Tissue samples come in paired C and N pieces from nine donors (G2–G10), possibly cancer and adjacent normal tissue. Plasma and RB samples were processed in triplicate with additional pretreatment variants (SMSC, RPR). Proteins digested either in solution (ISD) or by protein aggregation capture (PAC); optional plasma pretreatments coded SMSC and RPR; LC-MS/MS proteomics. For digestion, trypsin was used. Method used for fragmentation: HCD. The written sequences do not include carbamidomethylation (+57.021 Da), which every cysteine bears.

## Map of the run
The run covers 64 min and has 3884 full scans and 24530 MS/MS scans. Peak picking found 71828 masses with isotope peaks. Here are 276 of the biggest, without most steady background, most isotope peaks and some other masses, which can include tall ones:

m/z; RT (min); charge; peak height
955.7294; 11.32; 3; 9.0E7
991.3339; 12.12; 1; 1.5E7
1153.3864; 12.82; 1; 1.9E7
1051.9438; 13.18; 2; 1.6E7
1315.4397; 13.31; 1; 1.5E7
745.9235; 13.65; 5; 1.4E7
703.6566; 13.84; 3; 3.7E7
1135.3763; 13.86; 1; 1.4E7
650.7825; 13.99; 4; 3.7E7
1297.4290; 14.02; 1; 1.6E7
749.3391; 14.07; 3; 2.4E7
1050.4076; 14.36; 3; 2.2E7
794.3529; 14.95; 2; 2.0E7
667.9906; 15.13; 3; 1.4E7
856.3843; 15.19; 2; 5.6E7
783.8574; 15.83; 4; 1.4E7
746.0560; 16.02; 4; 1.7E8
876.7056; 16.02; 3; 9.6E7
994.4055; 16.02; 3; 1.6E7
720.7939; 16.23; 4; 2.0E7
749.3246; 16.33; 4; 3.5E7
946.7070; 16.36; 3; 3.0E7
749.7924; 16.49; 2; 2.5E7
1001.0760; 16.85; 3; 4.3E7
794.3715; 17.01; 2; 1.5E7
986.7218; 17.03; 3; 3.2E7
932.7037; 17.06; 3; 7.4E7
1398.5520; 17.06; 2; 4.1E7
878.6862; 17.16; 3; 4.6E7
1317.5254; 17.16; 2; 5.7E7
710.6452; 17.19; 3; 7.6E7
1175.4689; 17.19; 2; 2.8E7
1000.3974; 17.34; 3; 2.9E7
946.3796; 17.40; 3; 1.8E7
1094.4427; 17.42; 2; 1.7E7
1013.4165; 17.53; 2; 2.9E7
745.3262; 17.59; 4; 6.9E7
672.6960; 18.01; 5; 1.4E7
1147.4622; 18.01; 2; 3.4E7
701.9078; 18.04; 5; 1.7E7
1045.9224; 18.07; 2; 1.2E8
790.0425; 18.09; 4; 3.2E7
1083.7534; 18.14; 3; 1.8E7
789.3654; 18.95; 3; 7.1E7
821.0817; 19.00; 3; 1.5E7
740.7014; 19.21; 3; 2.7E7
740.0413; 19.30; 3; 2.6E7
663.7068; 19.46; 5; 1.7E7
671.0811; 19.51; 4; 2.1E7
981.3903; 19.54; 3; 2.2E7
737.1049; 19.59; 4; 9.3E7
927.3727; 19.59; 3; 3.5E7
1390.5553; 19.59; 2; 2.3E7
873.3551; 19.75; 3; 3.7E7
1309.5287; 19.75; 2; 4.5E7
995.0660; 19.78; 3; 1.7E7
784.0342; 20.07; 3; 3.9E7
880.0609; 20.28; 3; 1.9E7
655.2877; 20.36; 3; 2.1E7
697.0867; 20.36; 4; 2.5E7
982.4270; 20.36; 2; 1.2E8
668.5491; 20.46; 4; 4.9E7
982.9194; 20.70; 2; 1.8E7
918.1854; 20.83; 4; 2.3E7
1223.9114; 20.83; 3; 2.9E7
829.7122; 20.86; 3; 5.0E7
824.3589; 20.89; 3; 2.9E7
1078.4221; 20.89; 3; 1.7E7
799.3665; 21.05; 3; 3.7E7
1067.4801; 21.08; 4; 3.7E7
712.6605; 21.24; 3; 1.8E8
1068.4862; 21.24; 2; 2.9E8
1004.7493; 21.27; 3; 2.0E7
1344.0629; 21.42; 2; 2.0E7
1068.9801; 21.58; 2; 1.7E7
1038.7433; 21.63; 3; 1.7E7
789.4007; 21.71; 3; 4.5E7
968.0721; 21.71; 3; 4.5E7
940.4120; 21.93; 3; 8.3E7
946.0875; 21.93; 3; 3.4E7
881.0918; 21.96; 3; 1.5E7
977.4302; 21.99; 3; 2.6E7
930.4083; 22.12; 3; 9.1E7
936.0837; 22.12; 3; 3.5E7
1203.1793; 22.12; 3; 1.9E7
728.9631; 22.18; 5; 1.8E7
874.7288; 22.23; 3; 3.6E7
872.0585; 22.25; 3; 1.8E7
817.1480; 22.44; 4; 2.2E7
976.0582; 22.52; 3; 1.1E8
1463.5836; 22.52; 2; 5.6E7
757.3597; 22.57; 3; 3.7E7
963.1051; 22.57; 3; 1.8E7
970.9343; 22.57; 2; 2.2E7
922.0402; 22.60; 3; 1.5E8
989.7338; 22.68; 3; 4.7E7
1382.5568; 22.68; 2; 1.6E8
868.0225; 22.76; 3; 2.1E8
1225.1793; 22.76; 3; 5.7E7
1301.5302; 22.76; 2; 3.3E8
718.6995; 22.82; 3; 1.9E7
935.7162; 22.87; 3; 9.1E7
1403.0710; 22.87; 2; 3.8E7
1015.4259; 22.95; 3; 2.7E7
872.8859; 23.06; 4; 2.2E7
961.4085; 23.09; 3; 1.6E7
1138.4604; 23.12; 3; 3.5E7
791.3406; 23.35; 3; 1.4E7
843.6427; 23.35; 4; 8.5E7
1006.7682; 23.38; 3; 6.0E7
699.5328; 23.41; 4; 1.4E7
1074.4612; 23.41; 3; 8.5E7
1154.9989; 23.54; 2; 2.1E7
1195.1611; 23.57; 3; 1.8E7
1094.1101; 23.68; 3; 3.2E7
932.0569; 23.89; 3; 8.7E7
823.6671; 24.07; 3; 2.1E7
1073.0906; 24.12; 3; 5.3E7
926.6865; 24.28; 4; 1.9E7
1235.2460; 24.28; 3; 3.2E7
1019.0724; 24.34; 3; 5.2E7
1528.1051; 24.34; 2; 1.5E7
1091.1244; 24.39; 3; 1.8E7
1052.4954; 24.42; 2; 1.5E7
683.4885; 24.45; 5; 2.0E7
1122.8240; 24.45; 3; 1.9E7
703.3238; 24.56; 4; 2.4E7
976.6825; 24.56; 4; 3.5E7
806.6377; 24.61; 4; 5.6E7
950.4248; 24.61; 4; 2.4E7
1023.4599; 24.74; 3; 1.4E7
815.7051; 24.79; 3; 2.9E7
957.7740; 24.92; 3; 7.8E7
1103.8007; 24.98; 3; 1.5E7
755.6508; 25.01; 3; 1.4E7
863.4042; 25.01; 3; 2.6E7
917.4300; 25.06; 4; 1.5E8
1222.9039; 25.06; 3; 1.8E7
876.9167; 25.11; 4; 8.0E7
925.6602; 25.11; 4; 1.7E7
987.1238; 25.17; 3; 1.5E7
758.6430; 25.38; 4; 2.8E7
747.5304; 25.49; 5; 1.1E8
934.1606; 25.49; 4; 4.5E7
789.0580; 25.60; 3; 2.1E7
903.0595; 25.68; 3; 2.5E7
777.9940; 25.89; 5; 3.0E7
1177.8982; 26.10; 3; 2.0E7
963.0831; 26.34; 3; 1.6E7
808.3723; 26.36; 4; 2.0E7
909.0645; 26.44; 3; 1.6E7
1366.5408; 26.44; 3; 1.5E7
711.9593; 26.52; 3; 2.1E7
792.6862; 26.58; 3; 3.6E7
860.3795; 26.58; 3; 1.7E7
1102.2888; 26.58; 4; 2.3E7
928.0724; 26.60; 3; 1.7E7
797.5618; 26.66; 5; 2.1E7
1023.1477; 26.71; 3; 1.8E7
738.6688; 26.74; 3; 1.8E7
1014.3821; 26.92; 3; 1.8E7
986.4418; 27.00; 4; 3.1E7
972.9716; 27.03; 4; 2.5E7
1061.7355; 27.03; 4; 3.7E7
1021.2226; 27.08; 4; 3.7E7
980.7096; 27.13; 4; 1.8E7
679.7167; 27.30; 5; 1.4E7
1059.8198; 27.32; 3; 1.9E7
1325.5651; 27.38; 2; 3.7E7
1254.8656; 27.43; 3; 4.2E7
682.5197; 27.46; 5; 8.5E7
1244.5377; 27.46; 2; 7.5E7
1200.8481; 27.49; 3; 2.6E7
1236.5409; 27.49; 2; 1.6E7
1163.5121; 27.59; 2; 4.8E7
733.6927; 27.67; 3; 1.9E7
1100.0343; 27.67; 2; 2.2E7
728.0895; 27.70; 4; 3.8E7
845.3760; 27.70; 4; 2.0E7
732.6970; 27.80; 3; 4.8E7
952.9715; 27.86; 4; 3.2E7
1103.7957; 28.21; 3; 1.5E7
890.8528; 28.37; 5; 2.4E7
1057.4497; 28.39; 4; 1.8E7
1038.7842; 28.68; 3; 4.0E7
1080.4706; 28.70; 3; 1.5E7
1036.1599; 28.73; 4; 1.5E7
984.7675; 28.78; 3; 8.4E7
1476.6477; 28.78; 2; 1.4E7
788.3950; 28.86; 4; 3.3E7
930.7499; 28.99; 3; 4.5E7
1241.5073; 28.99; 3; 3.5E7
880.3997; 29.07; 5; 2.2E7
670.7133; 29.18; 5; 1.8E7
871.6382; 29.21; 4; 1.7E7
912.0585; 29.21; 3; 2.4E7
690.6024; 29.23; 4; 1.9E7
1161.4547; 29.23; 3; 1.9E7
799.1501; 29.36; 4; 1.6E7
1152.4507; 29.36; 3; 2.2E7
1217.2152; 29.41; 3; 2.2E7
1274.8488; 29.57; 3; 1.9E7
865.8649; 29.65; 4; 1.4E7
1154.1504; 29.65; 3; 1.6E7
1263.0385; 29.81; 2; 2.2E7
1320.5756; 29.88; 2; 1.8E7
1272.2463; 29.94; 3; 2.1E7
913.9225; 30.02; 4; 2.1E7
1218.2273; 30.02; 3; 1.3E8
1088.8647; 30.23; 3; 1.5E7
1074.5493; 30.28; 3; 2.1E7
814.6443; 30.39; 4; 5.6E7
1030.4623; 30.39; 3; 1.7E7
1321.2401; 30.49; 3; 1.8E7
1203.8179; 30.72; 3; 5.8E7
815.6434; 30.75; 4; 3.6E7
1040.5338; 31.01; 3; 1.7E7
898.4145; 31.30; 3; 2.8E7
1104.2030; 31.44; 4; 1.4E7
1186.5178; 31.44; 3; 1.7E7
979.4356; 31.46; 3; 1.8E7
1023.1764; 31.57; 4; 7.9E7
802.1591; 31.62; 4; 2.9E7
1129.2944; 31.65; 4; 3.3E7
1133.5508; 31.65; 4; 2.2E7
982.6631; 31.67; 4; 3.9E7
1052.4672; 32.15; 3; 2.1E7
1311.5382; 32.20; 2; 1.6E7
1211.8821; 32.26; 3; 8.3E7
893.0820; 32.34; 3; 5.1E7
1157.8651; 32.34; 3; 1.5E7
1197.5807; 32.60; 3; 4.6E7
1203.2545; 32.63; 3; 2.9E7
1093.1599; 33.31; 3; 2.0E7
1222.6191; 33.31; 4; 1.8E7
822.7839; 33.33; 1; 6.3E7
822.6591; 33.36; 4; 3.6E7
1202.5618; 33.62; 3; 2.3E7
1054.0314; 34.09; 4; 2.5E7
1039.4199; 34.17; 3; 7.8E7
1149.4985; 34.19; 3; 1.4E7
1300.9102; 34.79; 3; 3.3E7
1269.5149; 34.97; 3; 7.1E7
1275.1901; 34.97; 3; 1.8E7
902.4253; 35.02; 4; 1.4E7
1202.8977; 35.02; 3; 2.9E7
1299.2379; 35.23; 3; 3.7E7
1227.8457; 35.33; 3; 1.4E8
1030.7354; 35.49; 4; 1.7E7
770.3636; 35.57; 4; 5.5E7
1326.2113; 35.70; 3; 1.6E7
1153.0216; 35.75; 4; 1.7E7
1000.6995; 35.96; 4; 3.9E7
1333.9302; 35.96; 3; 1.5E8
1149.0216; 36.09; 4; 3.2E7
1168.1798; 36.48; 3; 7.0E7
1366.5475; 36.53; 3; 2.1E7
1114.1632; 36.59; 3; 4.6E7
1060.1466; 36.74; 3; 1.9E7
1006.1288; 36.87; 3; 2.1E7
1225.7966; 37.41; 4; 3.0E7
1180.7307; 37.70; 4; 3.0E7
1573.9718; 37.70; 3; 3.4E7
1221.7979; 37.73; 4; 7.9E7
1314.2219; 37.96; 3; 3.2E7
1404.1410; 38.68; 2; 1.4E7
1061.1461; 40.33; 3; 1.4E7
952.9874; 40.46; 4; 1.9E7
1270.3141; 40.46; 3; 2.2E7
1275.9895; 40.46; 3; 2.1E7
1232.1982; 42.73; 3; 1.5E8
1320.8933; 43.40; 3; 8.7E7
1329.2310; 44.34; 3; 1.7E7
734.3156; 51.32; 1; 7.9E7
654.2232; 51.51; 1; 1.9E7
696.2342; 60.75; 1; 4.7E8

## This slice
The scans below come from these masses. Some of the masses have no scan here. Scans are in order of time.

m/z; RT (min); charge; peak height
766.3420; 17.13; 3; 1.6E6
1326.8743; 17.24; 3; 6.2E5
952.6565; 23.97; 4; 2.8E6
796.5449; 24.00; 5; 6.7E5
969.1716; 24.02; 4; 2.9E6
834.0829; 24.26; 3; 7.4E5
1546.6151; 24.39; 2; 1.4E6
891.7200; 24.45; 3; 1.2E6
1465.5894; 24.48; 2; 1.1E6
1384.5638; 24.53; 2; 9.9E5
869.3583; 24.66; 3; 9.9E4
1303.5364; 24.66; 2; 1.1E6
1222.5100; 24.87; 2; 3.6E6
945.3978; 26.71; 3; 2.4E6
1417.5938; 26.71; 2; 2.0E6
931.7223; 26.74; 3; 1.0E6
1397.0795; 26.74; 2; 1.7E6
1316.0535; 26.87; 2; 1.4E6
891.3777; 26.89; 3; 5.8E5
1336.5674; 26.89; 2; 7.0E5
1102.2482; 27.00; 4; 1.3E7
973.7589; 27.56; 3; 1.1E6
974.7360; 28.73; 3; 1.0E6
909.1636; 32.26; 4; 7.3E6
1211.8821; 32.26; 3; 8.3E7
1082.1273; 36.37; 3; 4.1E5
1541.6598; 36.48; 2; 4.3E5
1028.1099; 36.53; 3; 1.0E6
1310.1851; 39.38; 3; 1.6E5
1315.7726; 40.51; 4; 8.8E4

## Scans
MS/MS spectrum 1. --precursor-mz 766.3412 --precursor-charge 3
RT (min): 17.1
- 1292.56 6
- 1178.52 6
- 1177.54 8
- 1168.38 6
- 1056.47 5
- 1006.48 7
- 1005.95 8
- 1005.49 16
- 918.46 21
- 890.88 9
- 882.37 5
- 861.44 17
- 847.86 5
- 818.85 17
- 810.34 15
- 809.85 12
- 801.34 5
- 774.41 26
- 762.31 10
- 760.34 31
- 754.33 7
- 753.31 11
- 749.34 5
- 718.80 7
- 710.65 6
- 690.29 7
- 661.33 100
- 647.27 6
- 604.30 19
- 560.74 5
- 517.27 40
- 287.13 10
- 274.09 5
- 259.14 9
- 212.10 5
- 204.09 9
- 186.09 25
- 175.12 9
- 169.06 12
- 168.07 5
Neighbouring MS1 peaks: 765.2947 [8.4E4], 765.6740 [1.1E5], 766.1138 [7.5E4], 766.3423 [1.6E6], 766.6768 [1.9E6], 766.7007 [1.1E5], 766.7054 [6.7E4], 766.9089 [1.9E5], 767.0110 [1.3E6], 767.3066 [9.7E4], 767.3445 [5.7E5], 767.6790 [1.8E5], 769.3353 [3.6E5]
Match: GQTPNHNQQDGDSGSLGSPSASR
Est. probability: 99%
Could also be: none close
Peak assignments:
mz,ion
661.33,y7
517.27,y5
760.34,precursor-H2O^3
774.41,y8
186.09,b2
918.46,y10
604.30,y6
861.44,y9
818.85,b16^2
1005.49,y11
810.34,b16-NH3^2
169.06,b2-NH3
809.85,b16-H2O^2
753.31,b15-H2O^2
762.31,b15^2
287.13,b3
175.12,y1
259.14,y5^2
890.88,b18^2
1177.54,y13
1005.95,y20^2
718.80,b14^2
690.29,b13^2
560.74,b10^2
212.10,int PN
1056.47,y21^2
749.34,b7
882.37,b18-NH3^2

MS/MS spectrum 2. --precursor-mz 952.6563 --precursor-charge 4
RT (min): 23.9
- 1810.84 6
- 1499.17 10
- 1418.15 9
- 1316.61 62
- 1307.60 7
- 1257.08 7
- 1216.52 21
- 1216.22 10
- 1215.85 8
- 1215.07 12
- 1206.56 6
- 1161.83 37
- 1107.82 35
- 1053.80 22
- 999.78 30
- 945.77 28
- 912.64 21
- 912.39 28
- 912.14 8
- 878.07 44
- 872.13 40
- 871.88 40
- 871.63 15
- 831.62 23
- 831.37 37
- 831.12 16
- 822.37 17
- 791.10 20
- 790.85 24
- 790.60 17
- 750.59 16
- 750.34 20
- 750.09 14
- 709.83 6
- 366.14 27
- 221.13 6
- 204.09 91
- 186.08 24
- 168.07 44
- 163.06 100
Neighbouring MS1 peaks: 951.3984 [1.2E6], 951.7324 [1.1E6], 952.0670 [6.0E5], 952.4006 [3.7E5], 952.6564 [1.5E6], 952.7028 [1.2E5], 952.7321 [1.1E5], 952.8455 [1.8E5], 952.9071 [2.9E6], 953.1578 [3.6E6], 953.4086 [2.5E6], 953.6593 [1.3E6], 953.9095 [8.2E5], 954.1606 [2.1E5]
Match: no confident match

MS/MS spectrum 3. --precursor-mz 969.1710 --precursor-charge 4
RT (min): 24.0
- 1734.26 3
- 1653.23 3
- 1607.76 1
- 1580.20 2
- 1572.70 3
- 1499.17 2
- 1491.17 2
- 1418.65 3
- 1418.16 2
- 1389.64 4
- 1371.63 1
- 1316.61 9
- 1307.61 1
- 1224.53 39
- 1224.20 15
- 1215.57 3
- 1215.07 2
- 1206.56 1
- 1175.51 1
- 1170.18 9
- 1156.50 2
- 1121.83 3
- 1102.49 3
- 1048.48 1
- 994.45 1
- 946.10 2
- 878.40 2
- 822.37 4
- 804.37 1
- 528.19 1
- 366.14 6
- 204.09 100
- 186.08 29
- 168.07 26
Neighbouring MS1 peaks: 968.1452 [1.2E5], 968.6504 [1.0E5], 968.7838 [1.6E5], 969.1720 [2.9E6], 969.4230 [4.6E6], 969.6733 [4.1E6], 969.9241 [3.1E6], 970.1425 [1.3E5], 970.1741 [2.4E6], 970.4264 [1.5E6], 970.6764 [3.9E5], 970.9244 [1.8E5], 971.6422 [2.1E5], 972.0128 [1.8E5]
Match: none found

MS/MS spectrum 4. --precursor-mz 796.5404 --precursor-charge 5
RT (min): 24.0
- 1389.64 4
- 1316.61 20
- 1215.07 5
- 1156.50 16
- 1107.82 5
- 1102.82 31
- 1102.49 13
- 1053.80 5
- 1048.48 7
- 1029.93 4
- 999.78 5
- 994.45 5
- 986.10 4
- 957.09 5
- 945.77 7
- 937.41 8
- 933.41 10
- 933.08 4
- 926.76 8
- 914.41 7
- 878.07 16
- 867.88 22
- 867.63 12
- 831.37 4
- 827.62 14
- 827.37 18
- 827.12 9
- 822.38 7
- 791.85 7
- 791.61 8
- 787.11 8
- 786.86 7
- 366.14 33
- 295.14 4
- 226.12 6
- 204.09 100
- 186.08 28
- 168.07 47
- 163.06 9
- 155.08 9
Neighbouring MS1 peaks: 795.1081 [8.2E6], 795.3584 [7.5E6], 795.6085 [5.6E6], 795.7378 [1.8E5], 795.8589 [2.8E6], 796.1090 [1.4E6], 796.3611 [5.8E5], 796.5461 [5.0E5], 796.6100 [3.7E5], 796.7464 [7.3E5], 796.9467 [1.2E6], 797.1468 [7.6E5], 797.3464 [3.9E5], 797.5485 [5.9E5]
Match: no confident match

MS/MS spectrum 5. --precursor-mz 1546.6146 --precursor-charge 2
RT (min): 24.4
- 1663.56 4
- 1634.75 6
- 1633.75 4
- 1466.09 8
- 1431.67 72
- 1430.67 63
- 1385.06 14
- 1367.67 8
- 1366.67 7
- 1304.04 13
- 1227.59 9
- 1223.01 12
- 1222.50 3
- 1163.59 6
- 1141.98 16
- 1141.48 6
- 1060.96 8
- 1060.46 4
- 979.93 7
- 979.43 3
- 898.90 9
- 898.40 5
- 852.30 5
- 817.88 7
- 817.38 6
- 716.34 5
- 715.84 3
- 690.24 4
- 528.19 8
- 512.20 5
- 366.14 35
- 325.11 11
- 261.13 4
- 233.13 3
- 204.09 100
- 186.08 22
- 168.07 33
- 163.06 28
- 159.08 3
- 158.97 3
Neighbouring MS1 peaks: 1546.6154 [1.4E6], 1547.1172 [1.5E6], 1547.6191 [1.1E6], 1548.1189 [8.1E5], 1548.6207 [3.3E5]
Match: unassigned

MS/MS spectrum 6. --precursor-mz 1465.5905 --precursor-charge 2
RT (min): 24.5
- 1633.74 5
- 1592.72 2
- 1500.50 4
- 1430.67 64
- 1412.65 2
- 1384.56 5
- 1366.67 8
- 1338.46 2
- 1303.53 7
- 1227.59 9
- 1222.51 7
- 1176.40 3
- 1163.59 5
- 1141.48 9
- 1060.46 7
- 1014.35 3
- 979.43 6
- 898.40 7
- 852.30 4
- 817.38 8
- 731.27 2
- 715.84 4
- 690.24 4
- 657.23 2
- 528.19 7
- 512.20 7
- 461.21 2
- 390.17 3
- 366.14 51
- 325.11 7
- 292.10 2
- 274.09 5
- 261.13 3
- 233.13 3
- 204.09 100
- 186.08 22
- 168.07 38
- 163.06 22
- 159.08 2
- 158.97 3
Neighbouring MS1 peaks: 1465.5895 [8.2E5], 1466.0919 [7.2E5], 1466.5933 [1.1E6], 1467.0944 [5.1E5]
Match: M[Oxidation]LEAYNLTEK plus an N-glycan near 1703 Da; its composition is open
Est. probability: 90%
Could also be: none close
Peak assignments:
mz,ion
204.09,oxonium HexNAc
1430.67,Y1
366.14,oxonium HexHexNAc
168.07,oxonium HexNAc-2H2O
186.08,oxonium HexNAc-H2O
1227.59,Y0
817.38,Y2^2
528.19,oxonium Hex2HexNAc
898.40,Y3^2
1060.46,Y5^2
979.43,Y4^2
1633.74,Y2
715.84,Y1^2
261.13,b2
390.17,b3
233.13,a2
461.21,b4

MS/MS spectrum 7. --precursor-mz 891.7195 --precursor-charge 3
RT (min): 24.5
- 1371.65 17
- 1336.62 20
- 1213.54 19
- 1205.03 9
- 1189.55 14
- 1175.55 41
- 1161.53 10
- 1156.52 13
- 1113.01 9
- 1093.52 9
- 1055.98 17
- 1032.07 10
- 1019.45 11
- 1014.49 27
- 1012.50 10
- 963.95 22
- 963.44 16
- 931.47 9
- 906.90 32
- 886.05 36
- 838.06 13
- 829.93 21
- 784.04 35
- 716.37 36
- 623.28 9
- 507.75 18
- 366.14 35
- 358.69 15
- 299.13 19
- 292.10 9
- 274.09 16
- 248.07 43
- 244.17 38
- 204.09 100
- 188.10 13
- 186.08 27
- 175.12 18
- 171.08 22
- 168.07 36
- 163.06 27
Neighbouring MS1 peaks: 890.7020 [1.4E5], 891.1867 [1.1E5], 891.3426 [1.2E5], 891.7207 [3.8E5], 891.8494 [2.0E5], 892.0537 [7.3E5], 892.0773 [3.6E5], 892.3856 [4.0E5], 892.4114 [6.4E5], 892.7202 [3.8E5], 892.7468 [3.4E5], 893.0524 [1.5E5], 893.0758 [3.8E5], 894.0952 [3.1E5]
Match: SCNSNGQLGSCHPLTGDCINQEPK
Est. probability: 90%
Could also be: none close
Peak assignments:
mz,ion
248.07,b2
244.17,y2
886.05,precursor-NH3^3
906.90,y16^2
963.95,y17^2 isotope
1213.54,y22^2
1055.98,y19^2
1371.65,y12
963.44,y17^2
1156.52,y21^2
1161.53,y10
1205.03,y22-NH3^2
1113.01,y20^2

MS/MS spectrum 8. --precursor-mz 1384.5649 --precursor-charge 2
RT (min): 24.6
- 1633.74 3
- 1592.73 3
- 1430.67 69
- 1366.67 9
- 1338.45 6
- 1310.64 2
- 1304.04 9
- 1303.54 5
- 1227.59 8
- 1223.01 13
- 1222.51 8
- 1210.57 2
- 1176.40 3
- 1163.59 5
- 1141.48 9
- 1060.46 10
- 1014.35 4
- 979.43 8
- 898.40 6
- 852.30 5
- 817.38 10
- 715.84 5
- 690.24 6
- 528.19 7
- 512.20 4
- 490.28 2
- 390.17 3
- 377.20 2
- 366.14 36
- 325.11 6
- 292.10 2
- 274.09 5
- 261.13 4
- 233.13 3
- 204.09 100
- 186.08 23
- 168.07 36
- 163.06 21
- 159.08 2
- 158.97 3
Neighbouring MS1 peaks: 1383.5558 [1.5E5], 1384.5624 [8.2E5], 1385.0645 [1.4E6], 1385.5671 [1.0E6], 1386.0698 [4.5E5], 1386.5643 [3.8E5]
Match: M[Oxidation]LEAYNLTEK, glycosylated (about 1541 Da of glycan, composition uncertain)
Est. probability: 90%
Could also be: none close
Peak assignments:
mz,ion
204.09,oxonium HexNAc
1430.67,Y1
366.14,oxonium HexHexNAc
168.07,oxonium HexNAc-2H2O
186.08,oxonium HexNAc-H2O
1060.46,Y5^2
817.38,Y2^2
1227.59,Y0
979.43,Y4^2
528.19,oxonium Hex2HexNAc
898.40,Y3^2
715.84,Y1^2
261.13,b2
233.13,a2
390.17,b3
1633.74,Y2
490.28,y4
377.20,y3

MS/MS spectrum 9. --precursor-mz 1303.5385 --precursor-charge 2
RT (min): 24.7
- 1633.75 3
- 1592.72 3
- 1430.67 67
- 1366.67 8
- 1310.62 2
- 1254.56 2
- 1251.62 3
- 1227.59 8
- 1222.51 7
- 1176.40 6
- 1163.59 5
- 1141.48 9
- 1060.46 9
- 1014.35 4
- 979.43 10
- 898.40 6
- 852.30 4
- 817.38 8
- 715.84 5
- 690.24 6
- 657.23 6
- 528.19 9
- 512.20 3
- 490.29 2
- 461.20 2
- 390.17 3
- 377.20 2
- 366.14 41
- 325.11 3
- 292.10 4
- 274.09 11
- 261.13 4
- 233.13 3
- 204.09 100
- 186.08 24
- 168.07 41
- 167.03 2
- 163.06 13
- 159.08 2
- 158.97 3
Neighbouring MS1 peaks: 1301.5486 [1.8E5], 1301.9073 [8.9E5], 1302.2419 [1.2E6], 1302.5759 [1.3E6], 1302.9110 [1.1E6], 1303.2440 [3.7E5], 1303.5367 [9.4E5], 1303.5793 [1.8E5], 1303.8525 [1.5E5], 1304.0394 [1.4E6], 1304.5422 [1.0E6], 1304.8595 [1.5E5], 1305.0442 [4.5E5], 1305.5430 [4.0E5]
Match: M[Oxidation]LEAYNLTEK with an N-glycan of about 1378 Da, composition not settled
Est. probability: 90%
Could also be: none close
Peak assignments:
mz,ion
204.09,oxonium HexNAc
1430.67,Y1
366.14,oxonium HexHexNAc
168.07,oxonium HexNAc-2H2O
186.08,oxonium HexNAc-H2O
979.43,Y4^2
1060.46,Y5^2
528.19,oxonium Hex2HexNAc
817.38,Y2^2
1227.59,Y0
898.40,Y3^2
715.84,Y1^2
261.13,b2
1633.75,Y2
233.13,a2
390.17,b3
377.20,y3
490.29,y4
461.20,b4

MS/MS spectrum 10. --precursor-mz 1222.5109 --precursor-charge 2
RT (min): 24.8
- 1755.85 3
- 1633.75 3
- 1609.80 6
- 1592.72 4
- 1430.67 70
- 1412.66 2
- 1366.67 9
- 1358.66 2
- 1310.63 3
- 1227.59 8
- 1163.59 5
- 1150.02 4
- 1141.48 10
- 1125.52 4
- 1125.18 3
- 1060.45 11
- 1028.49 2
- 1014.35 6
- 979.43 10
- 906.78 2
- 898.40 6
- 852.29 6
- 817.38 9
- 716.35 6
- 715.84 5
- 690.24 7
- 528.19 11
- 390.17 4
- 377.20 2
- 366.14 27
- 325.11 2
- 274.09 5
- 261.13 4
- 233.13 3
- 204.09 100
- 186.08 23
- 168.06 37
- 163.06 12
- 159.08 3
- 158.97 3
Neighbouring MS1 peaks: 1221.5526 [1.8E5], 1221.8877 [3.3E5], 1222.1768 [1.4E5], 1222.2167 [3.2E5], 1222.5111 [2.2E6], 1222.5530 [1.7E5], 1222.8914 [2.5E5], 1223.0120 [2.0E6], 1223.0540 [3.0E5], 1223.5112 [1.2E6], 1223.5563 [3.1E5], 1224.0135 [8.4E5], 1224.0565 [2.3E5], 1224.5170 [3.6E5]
Match: M[Oxidation]LEAYNLTEK, glycosylated (about 1216 Da of glycan, composition uncertain)
Est. probability: 90%
Could also be: none close
Peak assignments:
mz,ion
204.09,oxonium HexNAc
1430.67,Y1
168.06,oxonium HexNAc-2H2O
366.14,oxonium HexHexNAc
186.08,oxonium HexNAc-H2O
528.19,oxonium Hex2HexNAc
1060.45,Y5^2
979.43,Y4^2
817.38,Y2^2
1227.59,Y0
898.40,Y3^2
715.84,Y1^2
390.17,b3
261.13,b2
1633.75,Y2
233.13,a2
377.20,y3

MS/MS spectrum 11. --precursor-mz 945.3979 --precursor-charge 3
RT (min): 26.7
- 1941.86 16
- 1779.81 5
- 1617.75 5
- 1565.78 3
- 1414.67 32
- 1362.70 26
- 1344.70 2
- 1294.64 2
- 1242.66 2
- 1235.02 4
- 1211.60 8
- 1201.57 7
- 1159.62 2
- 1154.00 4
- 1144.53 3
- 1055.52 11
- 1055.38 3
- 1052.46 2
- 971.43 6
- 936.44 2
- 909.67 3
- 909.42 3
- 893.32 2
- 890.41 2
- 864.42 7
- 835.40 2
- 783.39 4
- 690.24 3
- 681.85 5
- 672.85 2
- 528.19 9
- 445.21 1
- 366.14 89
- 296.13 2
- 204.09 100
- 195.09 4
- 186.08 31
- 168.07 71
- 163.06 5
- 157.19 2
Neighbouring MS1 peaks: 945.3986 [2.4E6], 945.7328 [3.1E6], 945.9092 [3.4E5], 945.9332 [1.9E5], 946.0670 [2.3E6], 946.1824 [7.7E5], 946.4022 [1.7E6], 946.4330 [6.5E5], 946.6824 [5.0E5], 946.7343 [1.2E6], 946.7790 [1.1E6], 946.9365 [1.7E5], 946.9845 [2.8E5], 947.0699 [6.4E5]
Match: MLEAYN[Glycan:HexNAc4Hex5]LTEK
Est. probability: 90%
Could also be: none close
Peak assignments:
mz,ion
204.09,oxonium HexNAc
366.14,oxonium HexHexNAc
168.07,oxonium HexNAc-2H2O
1414.67,Y1
186.08,oxonium HexNAc-H2O
1941.86,Y4
528.19,oxonium Hex2HexNAc
1211.60,Y0
971.43,Y4^2
1779.81,Y3
1617.75,Y2
1052.46,Y5^2
936.44,b8
890.41,Y3^2
835.40,b7
445.21,b4

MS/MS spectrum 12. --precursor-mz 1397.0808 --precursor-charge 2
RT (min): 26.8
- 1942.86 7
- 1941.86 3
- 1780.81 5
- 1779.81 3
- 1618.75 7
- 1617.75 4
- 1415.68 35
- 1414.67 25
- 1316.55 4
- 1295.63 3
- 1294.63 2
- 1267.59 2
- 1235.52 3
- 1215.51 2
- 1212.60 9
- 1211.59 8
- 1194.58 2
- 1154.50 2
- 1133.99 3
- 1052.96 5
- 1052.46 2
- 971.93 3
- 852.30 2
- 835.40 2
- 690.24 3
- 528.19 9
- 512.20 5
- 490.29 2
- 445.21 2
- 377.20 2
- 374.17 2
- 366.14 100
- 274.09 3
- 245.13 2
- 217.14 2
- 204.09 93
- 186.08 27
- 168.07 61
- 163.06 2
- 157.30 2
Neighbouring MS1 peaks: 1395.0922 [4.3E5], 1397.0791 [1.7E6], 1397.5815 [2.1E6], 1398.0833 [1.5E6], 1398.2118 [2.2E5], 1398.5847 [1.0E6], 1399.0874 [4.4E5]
Match: MLEAYNLTEK with an N-glycan of about 1582 Da, composition not settled
Est. probability: 90%
Could also be: none close
Peak assignments:
mz,ion
366.14,oxonium HexHexNAc
204.09,oxonium HexNAc
168.07,oxonium HexNAc-2H2O
1415.68,Y1 isotope
186.08,oxonium HexNAc-H2O
1414.67,Y1
1212.60,Y0 isotope
528.19,oxonium Hex2HexNAc
1211.59,Y0
1618.75,Y2 isotope
1780.81,Y3 isotope
1617.75,Y2
1779.81,Y3
1941.86,Y4
374.17,b3
445.21,b4
245.13,b2
490.29,y4
217.14,a2
835.40,b7
377.20,y3
1052.46,Y5^2

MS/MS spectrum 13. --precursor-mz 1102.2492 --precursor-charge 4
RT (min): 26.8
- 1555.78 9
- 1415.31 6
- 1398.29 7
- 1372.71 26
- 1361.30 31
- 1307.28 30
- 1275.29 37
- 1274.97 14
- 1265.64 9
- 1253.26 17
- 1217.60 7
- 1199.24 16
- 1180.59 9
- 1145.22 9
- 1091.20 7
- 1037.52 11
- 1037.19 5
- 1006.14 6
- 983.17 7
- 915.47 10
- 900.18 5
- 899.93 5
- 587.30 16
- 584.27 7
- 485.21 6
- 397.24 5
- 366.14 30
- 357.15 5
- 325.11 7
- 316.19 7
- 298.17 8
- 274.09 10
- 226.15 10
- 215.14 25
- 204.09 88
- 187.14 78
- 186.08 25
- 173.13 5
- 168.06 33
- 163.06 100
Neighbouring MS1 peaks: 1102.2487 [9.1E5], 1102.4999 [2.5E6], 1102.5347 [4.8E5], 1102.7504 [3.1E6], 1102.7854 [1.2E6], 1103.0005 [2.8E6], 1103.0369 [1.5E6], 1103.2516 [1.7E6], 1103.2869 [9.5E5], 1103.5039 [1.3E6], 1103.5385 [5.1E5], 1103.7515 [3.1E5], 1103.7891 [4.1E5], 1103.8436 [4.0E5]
Match: unknown

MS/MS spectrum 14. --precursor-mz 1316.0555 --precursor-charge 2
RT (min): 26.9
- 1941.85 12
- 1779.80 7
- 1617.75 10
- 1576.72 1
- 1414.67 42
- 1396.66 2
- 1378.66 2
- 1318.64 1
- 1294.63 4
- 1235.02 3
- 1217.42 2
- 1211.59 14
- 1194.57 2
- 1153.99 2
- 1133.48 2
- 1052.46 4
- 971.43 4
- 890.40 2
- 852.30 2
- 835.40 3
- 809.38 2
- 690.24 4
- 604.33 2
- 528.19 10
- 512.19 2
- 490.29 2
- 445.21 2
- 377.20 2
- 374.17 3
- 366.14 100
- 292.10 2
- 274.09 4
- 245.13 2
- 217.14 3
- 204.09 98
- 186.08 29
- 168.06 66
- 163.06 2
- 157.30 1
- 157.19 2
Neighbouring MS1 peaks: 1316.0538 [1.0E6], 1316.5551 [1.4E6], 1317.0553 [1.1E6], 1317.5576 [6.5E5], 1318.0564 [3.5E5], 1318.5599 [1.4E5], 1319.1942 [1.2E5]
Match: MLEAYNLTEK plus an N-glycan near 1420 Da; its composition is open
Est. probability: 90%
Could also be: none close
Peak assignments:
mz,ion
366.14,oxonium HexHexNAc
204.09,oxonium HexNAc
168.06,oxonium HexNAc-2H2O
1414.67,Y1
186.08,oxonium HexNAc-H2O
1211.59,Y0
1941.85,Y4
1617.75,Y2
528.19,oxonium Hex2HexNAc
1779.80,Y3
971.43,Y4^2
1052.46,Y5^2
217.14,a2
374.17,b3
835.40,b7
445.21,b4
245.13,b2
809.38,Y2^2
890.40,Y3^2
490.29,y4
377.20,y3
604.33,y5

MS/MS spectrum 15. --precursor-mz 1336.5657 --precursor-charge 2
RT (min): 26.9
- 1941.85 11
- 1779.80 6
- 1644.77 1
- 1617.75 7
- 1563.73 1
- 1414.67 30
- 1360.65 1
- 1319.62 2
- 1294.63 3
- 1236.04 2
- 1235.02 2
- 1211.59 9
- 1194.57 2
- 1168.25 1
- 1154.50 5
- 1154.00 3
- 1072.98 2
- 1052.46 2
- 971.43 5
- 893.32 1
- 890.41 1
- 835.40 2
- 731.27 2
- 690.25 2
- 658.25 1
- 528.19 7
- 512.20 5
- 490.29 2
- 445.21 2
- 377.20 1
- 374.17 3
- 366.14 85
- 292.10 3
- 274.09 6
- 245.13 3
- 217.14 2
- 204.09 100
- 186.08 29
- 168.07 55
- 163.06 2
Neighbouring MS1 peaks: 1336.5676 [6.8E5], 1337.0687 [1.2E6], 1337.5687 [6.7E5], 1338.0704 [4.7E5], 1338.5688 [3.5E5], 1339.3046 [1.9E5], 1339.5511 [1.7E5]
Match: MLEAYNLTEK, glycosylated (about 1461 Da of glycan, composition uncertain)
Est. probability: 90%
Could also be: none close
Peak assignments:
mz,ion
204.09,oxonium HexNAc
366.14,oxonium HexHexNAc
168.07,oxonium HexNAc-2H2O
1414.67,Y1
186.08,oxonium HexNAc-H2O
1941.85,Y4
1211.59,Y0
1617.75,Y2
528.19,oxonium Hex2HexNAc
1779.80,Y3
971.43,Y4^2
245.13,b2
374.17,b3
217.14,a2
1052.46,Y5^2
490.29,y4
835.40,b7
445.21,b4
377.20,y3
890.41,Y3^2

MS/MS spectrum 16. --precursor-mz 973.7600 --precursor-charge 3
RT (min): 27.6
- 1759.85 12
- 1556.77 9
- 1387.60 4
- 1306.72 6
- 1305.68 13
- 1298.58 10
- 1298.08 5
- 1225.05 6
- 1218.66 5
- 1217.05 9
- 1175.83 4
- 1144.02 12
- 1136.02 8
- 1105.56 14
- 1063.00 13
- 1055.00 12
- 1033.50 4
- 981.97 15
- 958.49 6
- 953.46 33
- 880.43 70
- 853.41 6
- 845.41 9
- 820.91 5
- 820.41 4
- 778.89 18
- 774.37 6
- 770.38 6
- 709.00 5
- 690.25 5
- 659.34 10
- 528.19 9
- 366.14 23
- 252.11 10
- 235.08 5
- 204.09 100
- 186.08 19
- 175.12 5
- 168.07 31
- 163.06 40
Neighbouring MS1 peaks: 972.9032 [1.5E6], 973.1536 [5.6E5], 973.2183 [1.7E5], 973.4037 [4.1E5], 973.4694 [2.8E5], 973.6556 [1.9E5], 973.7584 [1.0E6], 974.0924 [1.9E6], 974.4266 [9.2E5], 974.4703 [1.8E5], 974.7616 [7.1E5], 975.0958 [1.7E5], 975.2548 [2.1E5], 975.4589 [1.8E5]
Match: NHSIFLADINQER plus an N-glycan near 1362 Da; its composition is open
Est. probability: 90%
Could also be: none close
Peak assignments:
mz,ion
204.09,oxonium HexNAc
880.43,b8-H2O
953.46,Y1+Fuc^2
168.07,oxonium HexNAc-2H2O
366.14,oxonium HexHexNAc
186.08,oxonium HexNAc-H2O
778.89,Y0^2
981.97,Y2^2
1105.56,y9
1063.00,Y3^2
1305.68,y11
1055.00,Y2+Fuc^2
1759.85,Y1
1144.02,Y4^2
659.34,y5
252.11,b2
528.19,oxonium Hex2HexNAc
1556.77,Y0
845.41,y7
1225.05,Y5^2
774.37,y6
958.49,y8
175.12,y1
235.08,b2-NH3
709.00,Y3^3

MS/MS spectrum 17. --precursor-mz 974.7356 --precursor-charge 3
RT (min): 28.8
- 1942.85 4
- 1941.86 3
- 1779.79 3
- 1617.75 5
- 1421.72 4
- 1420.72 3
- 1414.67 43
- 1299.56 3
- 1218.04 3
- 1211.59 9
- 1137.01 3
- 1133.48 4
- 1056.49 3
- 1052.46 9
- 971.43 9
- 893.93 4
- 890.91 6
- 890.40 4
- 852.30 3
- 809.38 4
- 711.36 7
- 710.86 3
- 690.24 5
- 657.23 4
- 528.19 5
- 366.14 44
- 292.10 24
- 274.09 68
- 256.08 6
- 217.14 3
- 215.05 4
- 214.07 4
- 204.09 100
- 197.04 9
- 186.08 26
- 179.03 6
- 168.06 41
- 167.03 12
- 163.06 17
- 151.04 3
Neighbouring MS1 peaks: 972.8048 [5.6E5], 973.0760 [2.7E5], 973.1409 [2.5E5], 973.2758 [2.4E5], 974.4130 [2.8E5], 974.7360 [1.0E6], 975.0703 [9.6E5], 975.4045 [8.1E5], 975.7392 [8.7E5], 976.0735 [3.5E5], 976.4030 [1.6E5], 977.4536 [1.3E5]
Match: no peptide assigned

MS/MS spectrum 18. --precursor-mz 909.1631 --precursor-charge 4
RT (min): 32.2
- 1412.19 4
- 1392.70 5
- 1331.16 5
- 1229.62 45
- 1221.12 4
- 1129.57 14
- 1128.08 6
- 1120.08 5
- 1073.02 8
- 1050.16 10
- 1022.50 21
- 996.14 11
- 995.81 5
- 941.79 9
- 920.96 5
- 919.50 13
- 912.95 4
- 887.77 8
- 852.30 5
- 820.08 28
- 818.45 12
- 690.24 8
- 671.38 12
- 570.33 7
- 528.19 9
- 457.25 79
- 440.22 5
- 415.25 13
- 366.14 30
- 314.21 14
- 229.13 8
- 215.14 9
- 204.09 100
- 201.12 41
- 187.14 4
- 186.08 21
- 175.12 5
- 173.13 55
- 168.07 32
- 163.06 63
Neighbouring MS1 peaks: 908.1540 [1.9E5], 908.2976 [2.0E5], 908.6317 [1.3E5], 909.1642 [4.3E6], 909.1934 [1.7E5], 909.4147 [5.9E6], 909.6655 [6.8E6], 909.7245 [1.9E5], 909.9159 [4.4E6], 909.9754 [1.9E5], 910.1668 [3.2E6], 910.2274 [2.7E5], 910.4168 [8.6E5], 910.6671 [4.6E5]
Match: TVLTPATNHMGN[Glycan:HexNAc2Hex6]VTFTIPANR
Est. probability: 90%
Could also be: none close
Peak assignments:
mz,ion
204.09,oxonium HexNAc
457.25,y4
173.13,a2
1229.62,Y1^2
201.12,b2
168.07,oxonium HexNAc-2H2O
366.14,oxonium HexHexNAc
820.08,Y1^3
186.08,oxonium HexNAc-H2O
314.21,b3
415.25,b4
919.50,y8
671.38,y6
818.45,y7
996.14,Y4^3 isotope
215.14,int LT
941.79,Y3^3
528.19,oxonium Hex2HexNAc
229.13,y4^2
887.77,Y2^3
570.33,y5
1128.08,Y0^2
920.96,y17^2
175.12,y1
440.22,y4-NH3
995.81,Y4^3
1331.16,Y2^2
1412.19,Y3^2
187.14,int LT-CO

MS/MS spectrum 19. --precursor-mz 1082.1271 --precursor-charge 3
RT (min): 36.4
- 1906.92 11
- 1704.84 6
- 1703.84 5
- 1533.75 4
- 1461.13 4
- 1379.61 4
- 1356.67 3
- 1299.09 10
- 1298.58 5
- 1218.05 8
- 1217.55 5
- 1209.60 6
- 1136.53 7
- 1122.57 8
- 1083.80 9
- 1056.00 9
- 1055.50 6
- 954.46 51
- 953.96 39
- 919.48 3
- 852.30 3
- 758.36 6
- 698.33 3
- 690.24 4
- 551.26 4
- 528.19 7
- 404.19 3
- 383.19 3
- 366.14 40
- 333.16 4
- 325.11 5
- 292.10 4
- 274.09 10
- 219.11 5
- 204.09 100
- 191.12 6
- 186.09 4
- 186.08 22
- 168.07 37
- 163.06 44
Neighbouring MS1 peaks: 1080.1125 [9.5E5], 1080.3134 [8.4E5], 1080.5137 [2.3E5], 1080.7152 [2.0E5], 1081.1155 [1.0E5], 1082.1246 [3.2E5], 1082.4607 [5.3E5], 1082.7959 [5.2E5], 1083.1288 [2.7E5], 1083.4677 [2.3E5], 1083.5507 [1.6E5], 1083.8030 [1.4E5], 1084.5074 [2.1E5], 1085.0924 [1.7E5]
Match: AFGQFFSPGEVIYNK plus an N-glycan near 1541 Da; its composition is open
Est. probability: 90%
Could also be: none close
Peak assignments:
mz,ion
204.09,oxonium HexNAc
954.46,Y1^2 isotope
366.14,oxonium HexHexNAc
953.96,Y1^2
168.07,oxonium HexNAc-2H2O
186.08,oxonium HexNAc-H2O
1906.92,Y1
1299.09,Y5^2 isotope
1056.00,Y2^2 isotope
1218.05,Y4^2 isotope
528.19,oxonium Hex2HexNAc
1136.53,Y3^2
1704.84,Y0 isotope
191.12,a2
1055.50,Y2^2
1298.58,Y5^2
219.11,b2
1703.84,Y0
1217.55,Y4^2
333.16,int FGQ
551.26,b5
186.09,int GQ
404.19,b4
919.48,y8
383.19,int PGEV
698.33,b6

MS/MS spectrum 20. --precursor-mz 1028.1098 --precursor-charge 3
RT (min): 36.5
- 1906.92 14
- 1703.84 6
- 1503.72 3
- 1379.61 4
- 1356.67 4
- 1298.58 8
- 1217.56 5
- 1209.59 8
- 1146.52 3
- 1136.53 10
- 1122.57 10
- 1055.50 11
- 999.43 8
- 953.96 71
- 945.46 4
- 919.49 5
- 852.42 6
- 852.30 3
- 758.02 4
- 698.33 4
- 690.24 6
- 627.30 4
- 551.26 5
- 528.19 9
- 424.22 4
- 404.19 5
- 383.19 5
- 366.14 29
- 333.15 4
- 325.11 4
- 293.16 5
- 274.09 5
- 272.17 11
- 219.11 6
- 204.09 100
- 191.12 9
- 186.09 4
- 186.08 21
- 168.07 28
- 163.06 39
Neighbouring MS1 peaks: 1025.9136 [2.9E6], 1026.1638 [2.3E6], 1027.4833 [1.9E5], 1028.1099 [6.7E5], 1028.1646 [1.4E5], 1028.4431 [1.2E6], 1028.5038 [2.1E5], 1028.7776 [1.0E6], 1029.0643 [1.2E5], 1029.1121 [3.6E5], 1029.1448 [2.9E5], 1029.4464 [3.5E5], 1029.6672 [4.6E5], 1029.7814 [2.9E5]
Match: AFGQFFSPGEVIYNK plus an N-glycan near 1378 Da; its composition is open
Est. probability: 90%
Could also be: none close
Peak assignments:
mz,ion
204.09,oxonium HexNAc
953.96,Y1^2
366.14,oxonium HexHexNAc
168.07,oxonium HexNAc-2H2O
186.08,oxonium HexNAc-H2O
1906.92,Y1
1055.50,Y2^2
1136.53,Y3^2
528.19,oxonium Hex2HexNAc
191.12,a2
1298.58,Y5^2
852.42,Y0^2
1703.84,Y0
219.11,b2
919.49,y8
404.19,b4
1217.56,Y4^2
383.19,int PGEV
551.26,b5
758.02,Y3^3
333.15,int FGQ
186.09,int GQ
698.33,b6
424.22,y3

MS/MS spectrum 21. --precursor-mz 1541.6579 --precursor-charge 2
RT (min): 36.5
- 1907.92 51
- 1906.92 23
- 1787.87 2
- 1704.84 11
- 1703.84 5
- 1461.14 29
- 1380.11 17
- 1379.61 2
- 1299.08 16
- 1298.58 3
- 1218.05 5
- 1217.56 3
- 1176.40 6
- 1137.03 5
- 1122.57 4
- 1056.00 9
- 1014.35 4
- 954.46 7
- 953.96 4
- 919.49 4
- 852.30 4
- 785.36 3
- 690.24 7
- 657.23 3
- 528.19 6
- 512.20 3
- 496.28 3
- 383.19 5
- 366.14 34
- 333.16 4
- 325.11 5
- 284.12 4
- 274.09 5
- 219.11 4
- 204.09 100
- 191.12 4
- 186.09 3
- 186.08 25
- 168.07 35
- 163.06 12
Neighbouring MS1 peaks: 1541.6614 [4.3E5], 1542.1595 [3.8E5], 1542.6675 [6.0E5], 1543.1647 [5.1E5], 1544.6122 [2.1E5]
Match: unidentified

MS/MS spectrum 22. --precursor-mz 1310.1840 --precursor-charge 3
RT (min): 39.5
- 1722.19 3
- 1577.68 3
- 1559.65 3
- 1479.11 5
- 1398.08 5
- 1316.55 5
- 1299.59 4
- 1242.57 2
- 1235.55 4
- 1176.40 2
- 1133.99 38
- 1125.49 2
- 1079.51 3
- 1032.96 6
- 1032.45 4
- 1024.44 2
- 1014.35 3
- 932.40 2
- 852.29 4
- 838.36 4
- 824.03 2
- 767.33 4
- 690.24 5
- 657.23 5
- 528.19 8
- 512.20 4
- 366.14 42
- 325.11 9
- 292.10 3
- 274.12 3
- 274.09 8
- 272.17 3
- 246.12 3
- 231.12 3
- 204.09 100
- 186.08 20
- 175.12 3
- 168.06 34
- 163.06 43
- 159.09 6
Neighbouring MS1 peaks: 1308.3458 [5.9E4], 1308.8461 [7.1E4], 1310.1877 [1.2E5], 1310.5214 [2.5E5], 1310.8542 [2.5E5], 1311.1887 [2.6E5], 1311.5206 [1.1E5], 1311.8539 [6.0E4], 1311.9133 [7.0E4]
Match: none found

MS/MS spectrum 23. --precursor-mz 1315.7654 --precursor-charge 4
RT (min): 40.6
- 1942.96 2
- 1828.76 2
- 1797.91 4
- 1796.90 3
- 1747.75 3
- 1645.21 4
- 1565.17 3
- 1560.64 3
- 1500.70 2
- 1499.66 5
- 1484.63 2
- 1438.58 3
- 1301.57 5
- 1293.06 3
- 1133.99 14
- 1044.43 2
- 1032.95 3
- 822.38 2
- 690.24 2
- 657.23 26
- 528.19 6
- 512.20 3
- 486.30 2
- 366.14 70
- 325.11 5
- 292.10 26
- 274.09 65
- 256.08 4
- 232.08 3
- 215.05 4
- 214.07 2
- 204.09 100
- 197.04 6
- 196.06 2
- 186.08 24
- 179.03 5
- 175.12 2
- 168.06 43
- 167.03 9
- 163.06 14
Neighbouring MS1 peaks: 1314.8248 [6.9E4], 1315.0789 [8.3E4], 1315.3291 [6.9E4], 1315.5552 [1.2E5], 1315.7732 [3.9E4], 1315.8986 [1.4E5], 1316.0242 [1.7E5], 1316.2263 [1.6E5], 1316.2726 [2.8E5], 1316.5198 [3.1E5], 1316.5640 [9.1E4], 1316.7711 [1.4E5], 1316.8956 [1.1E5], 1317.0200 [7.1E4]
Match: none found

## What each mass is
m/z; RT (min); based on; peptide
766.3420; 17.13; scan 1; GQTPNHNQQDGDSGSLGSPSASR
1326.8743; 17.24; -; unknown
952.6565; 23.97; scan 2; unknown
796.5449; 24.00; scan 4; unknown
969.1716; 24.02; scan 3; unknown
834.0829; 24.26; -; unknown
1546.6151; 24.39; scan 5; unknown
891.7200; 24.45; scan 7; SCNSNGQLGSCHPLTGDCINQEPK
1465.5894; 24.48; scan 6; M[Oxidation]LEAYNLTEK, glycosylated (about 1703 Da of glycan, composition uncertain)
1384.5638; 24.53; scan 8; M[Oxidation]LEAYNLTEK plus an N-glycan near 1541 Da; its composition is open
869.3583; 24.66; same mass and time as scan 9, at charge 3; M[Oxidation]LEAYNLTEK with an N-glycan of about 1378 Da, composition not settled
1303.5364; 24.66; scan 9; M[Oxidation]LEAYNLTEK, glycosylated (about 1378 Da of glycan, composition uncertain)
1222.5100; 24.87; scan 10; M[Oxidation]LEAYNLTEK, glycosylated (about 1216 Da of glycan, composition uncertain)
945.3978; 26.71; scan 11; MLEAYN[Glycan:HexNAc4Hex5]LTEK
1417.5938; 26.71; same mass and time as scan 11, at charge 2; MLEAYN[Glycan:HexNAc4Hex5]LTEK
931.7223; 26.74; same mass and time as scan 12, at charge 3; MLEAYNLTEK carrying about 1582 Da of N-glycan of unsettled composition
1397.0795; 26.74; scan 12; MLEAYNLTEK plus an N-glycan near 1582 Da; its composition is open
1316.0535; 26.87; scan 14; MLEAYNLTEK plus an N-glycan near 1420 Da; its composition is open
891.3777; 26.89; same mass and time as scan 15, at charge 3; MLEAYNLTEK plus an N-glycan near 1461 Da; its composition is open
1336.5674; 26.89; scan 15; MLEAYNLTEK, glycosylated (about 1461 Da of glycan, composition uncertain)
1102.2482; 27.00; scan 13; unknown
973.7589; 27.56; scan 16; NHSIFLADINQER, glycosylated (about 1362 Da of glycan, composition uncertain)
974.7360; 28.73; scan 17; unknown
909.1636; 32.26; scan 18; TVLTPATNHMGN[Glycan:HexNAc2Hex6]VTFTIPANR
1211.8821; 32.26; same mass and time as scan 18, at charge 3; TVLTPATNHMGN[Glycan:HexNAc2Hex6]VTFTIPANR
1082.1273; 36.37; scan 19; AFGQFFSPGEVIYNK plus an N-glycan near 1541 Da; its composition is open
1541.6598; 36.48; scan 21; unknown
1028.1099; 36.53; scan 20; AFGQFFSPGEVIYNK carrying about 1378 Da of N-glycan of unsettled composition
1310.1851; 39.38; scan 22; unknown
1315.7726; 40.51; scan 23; unknown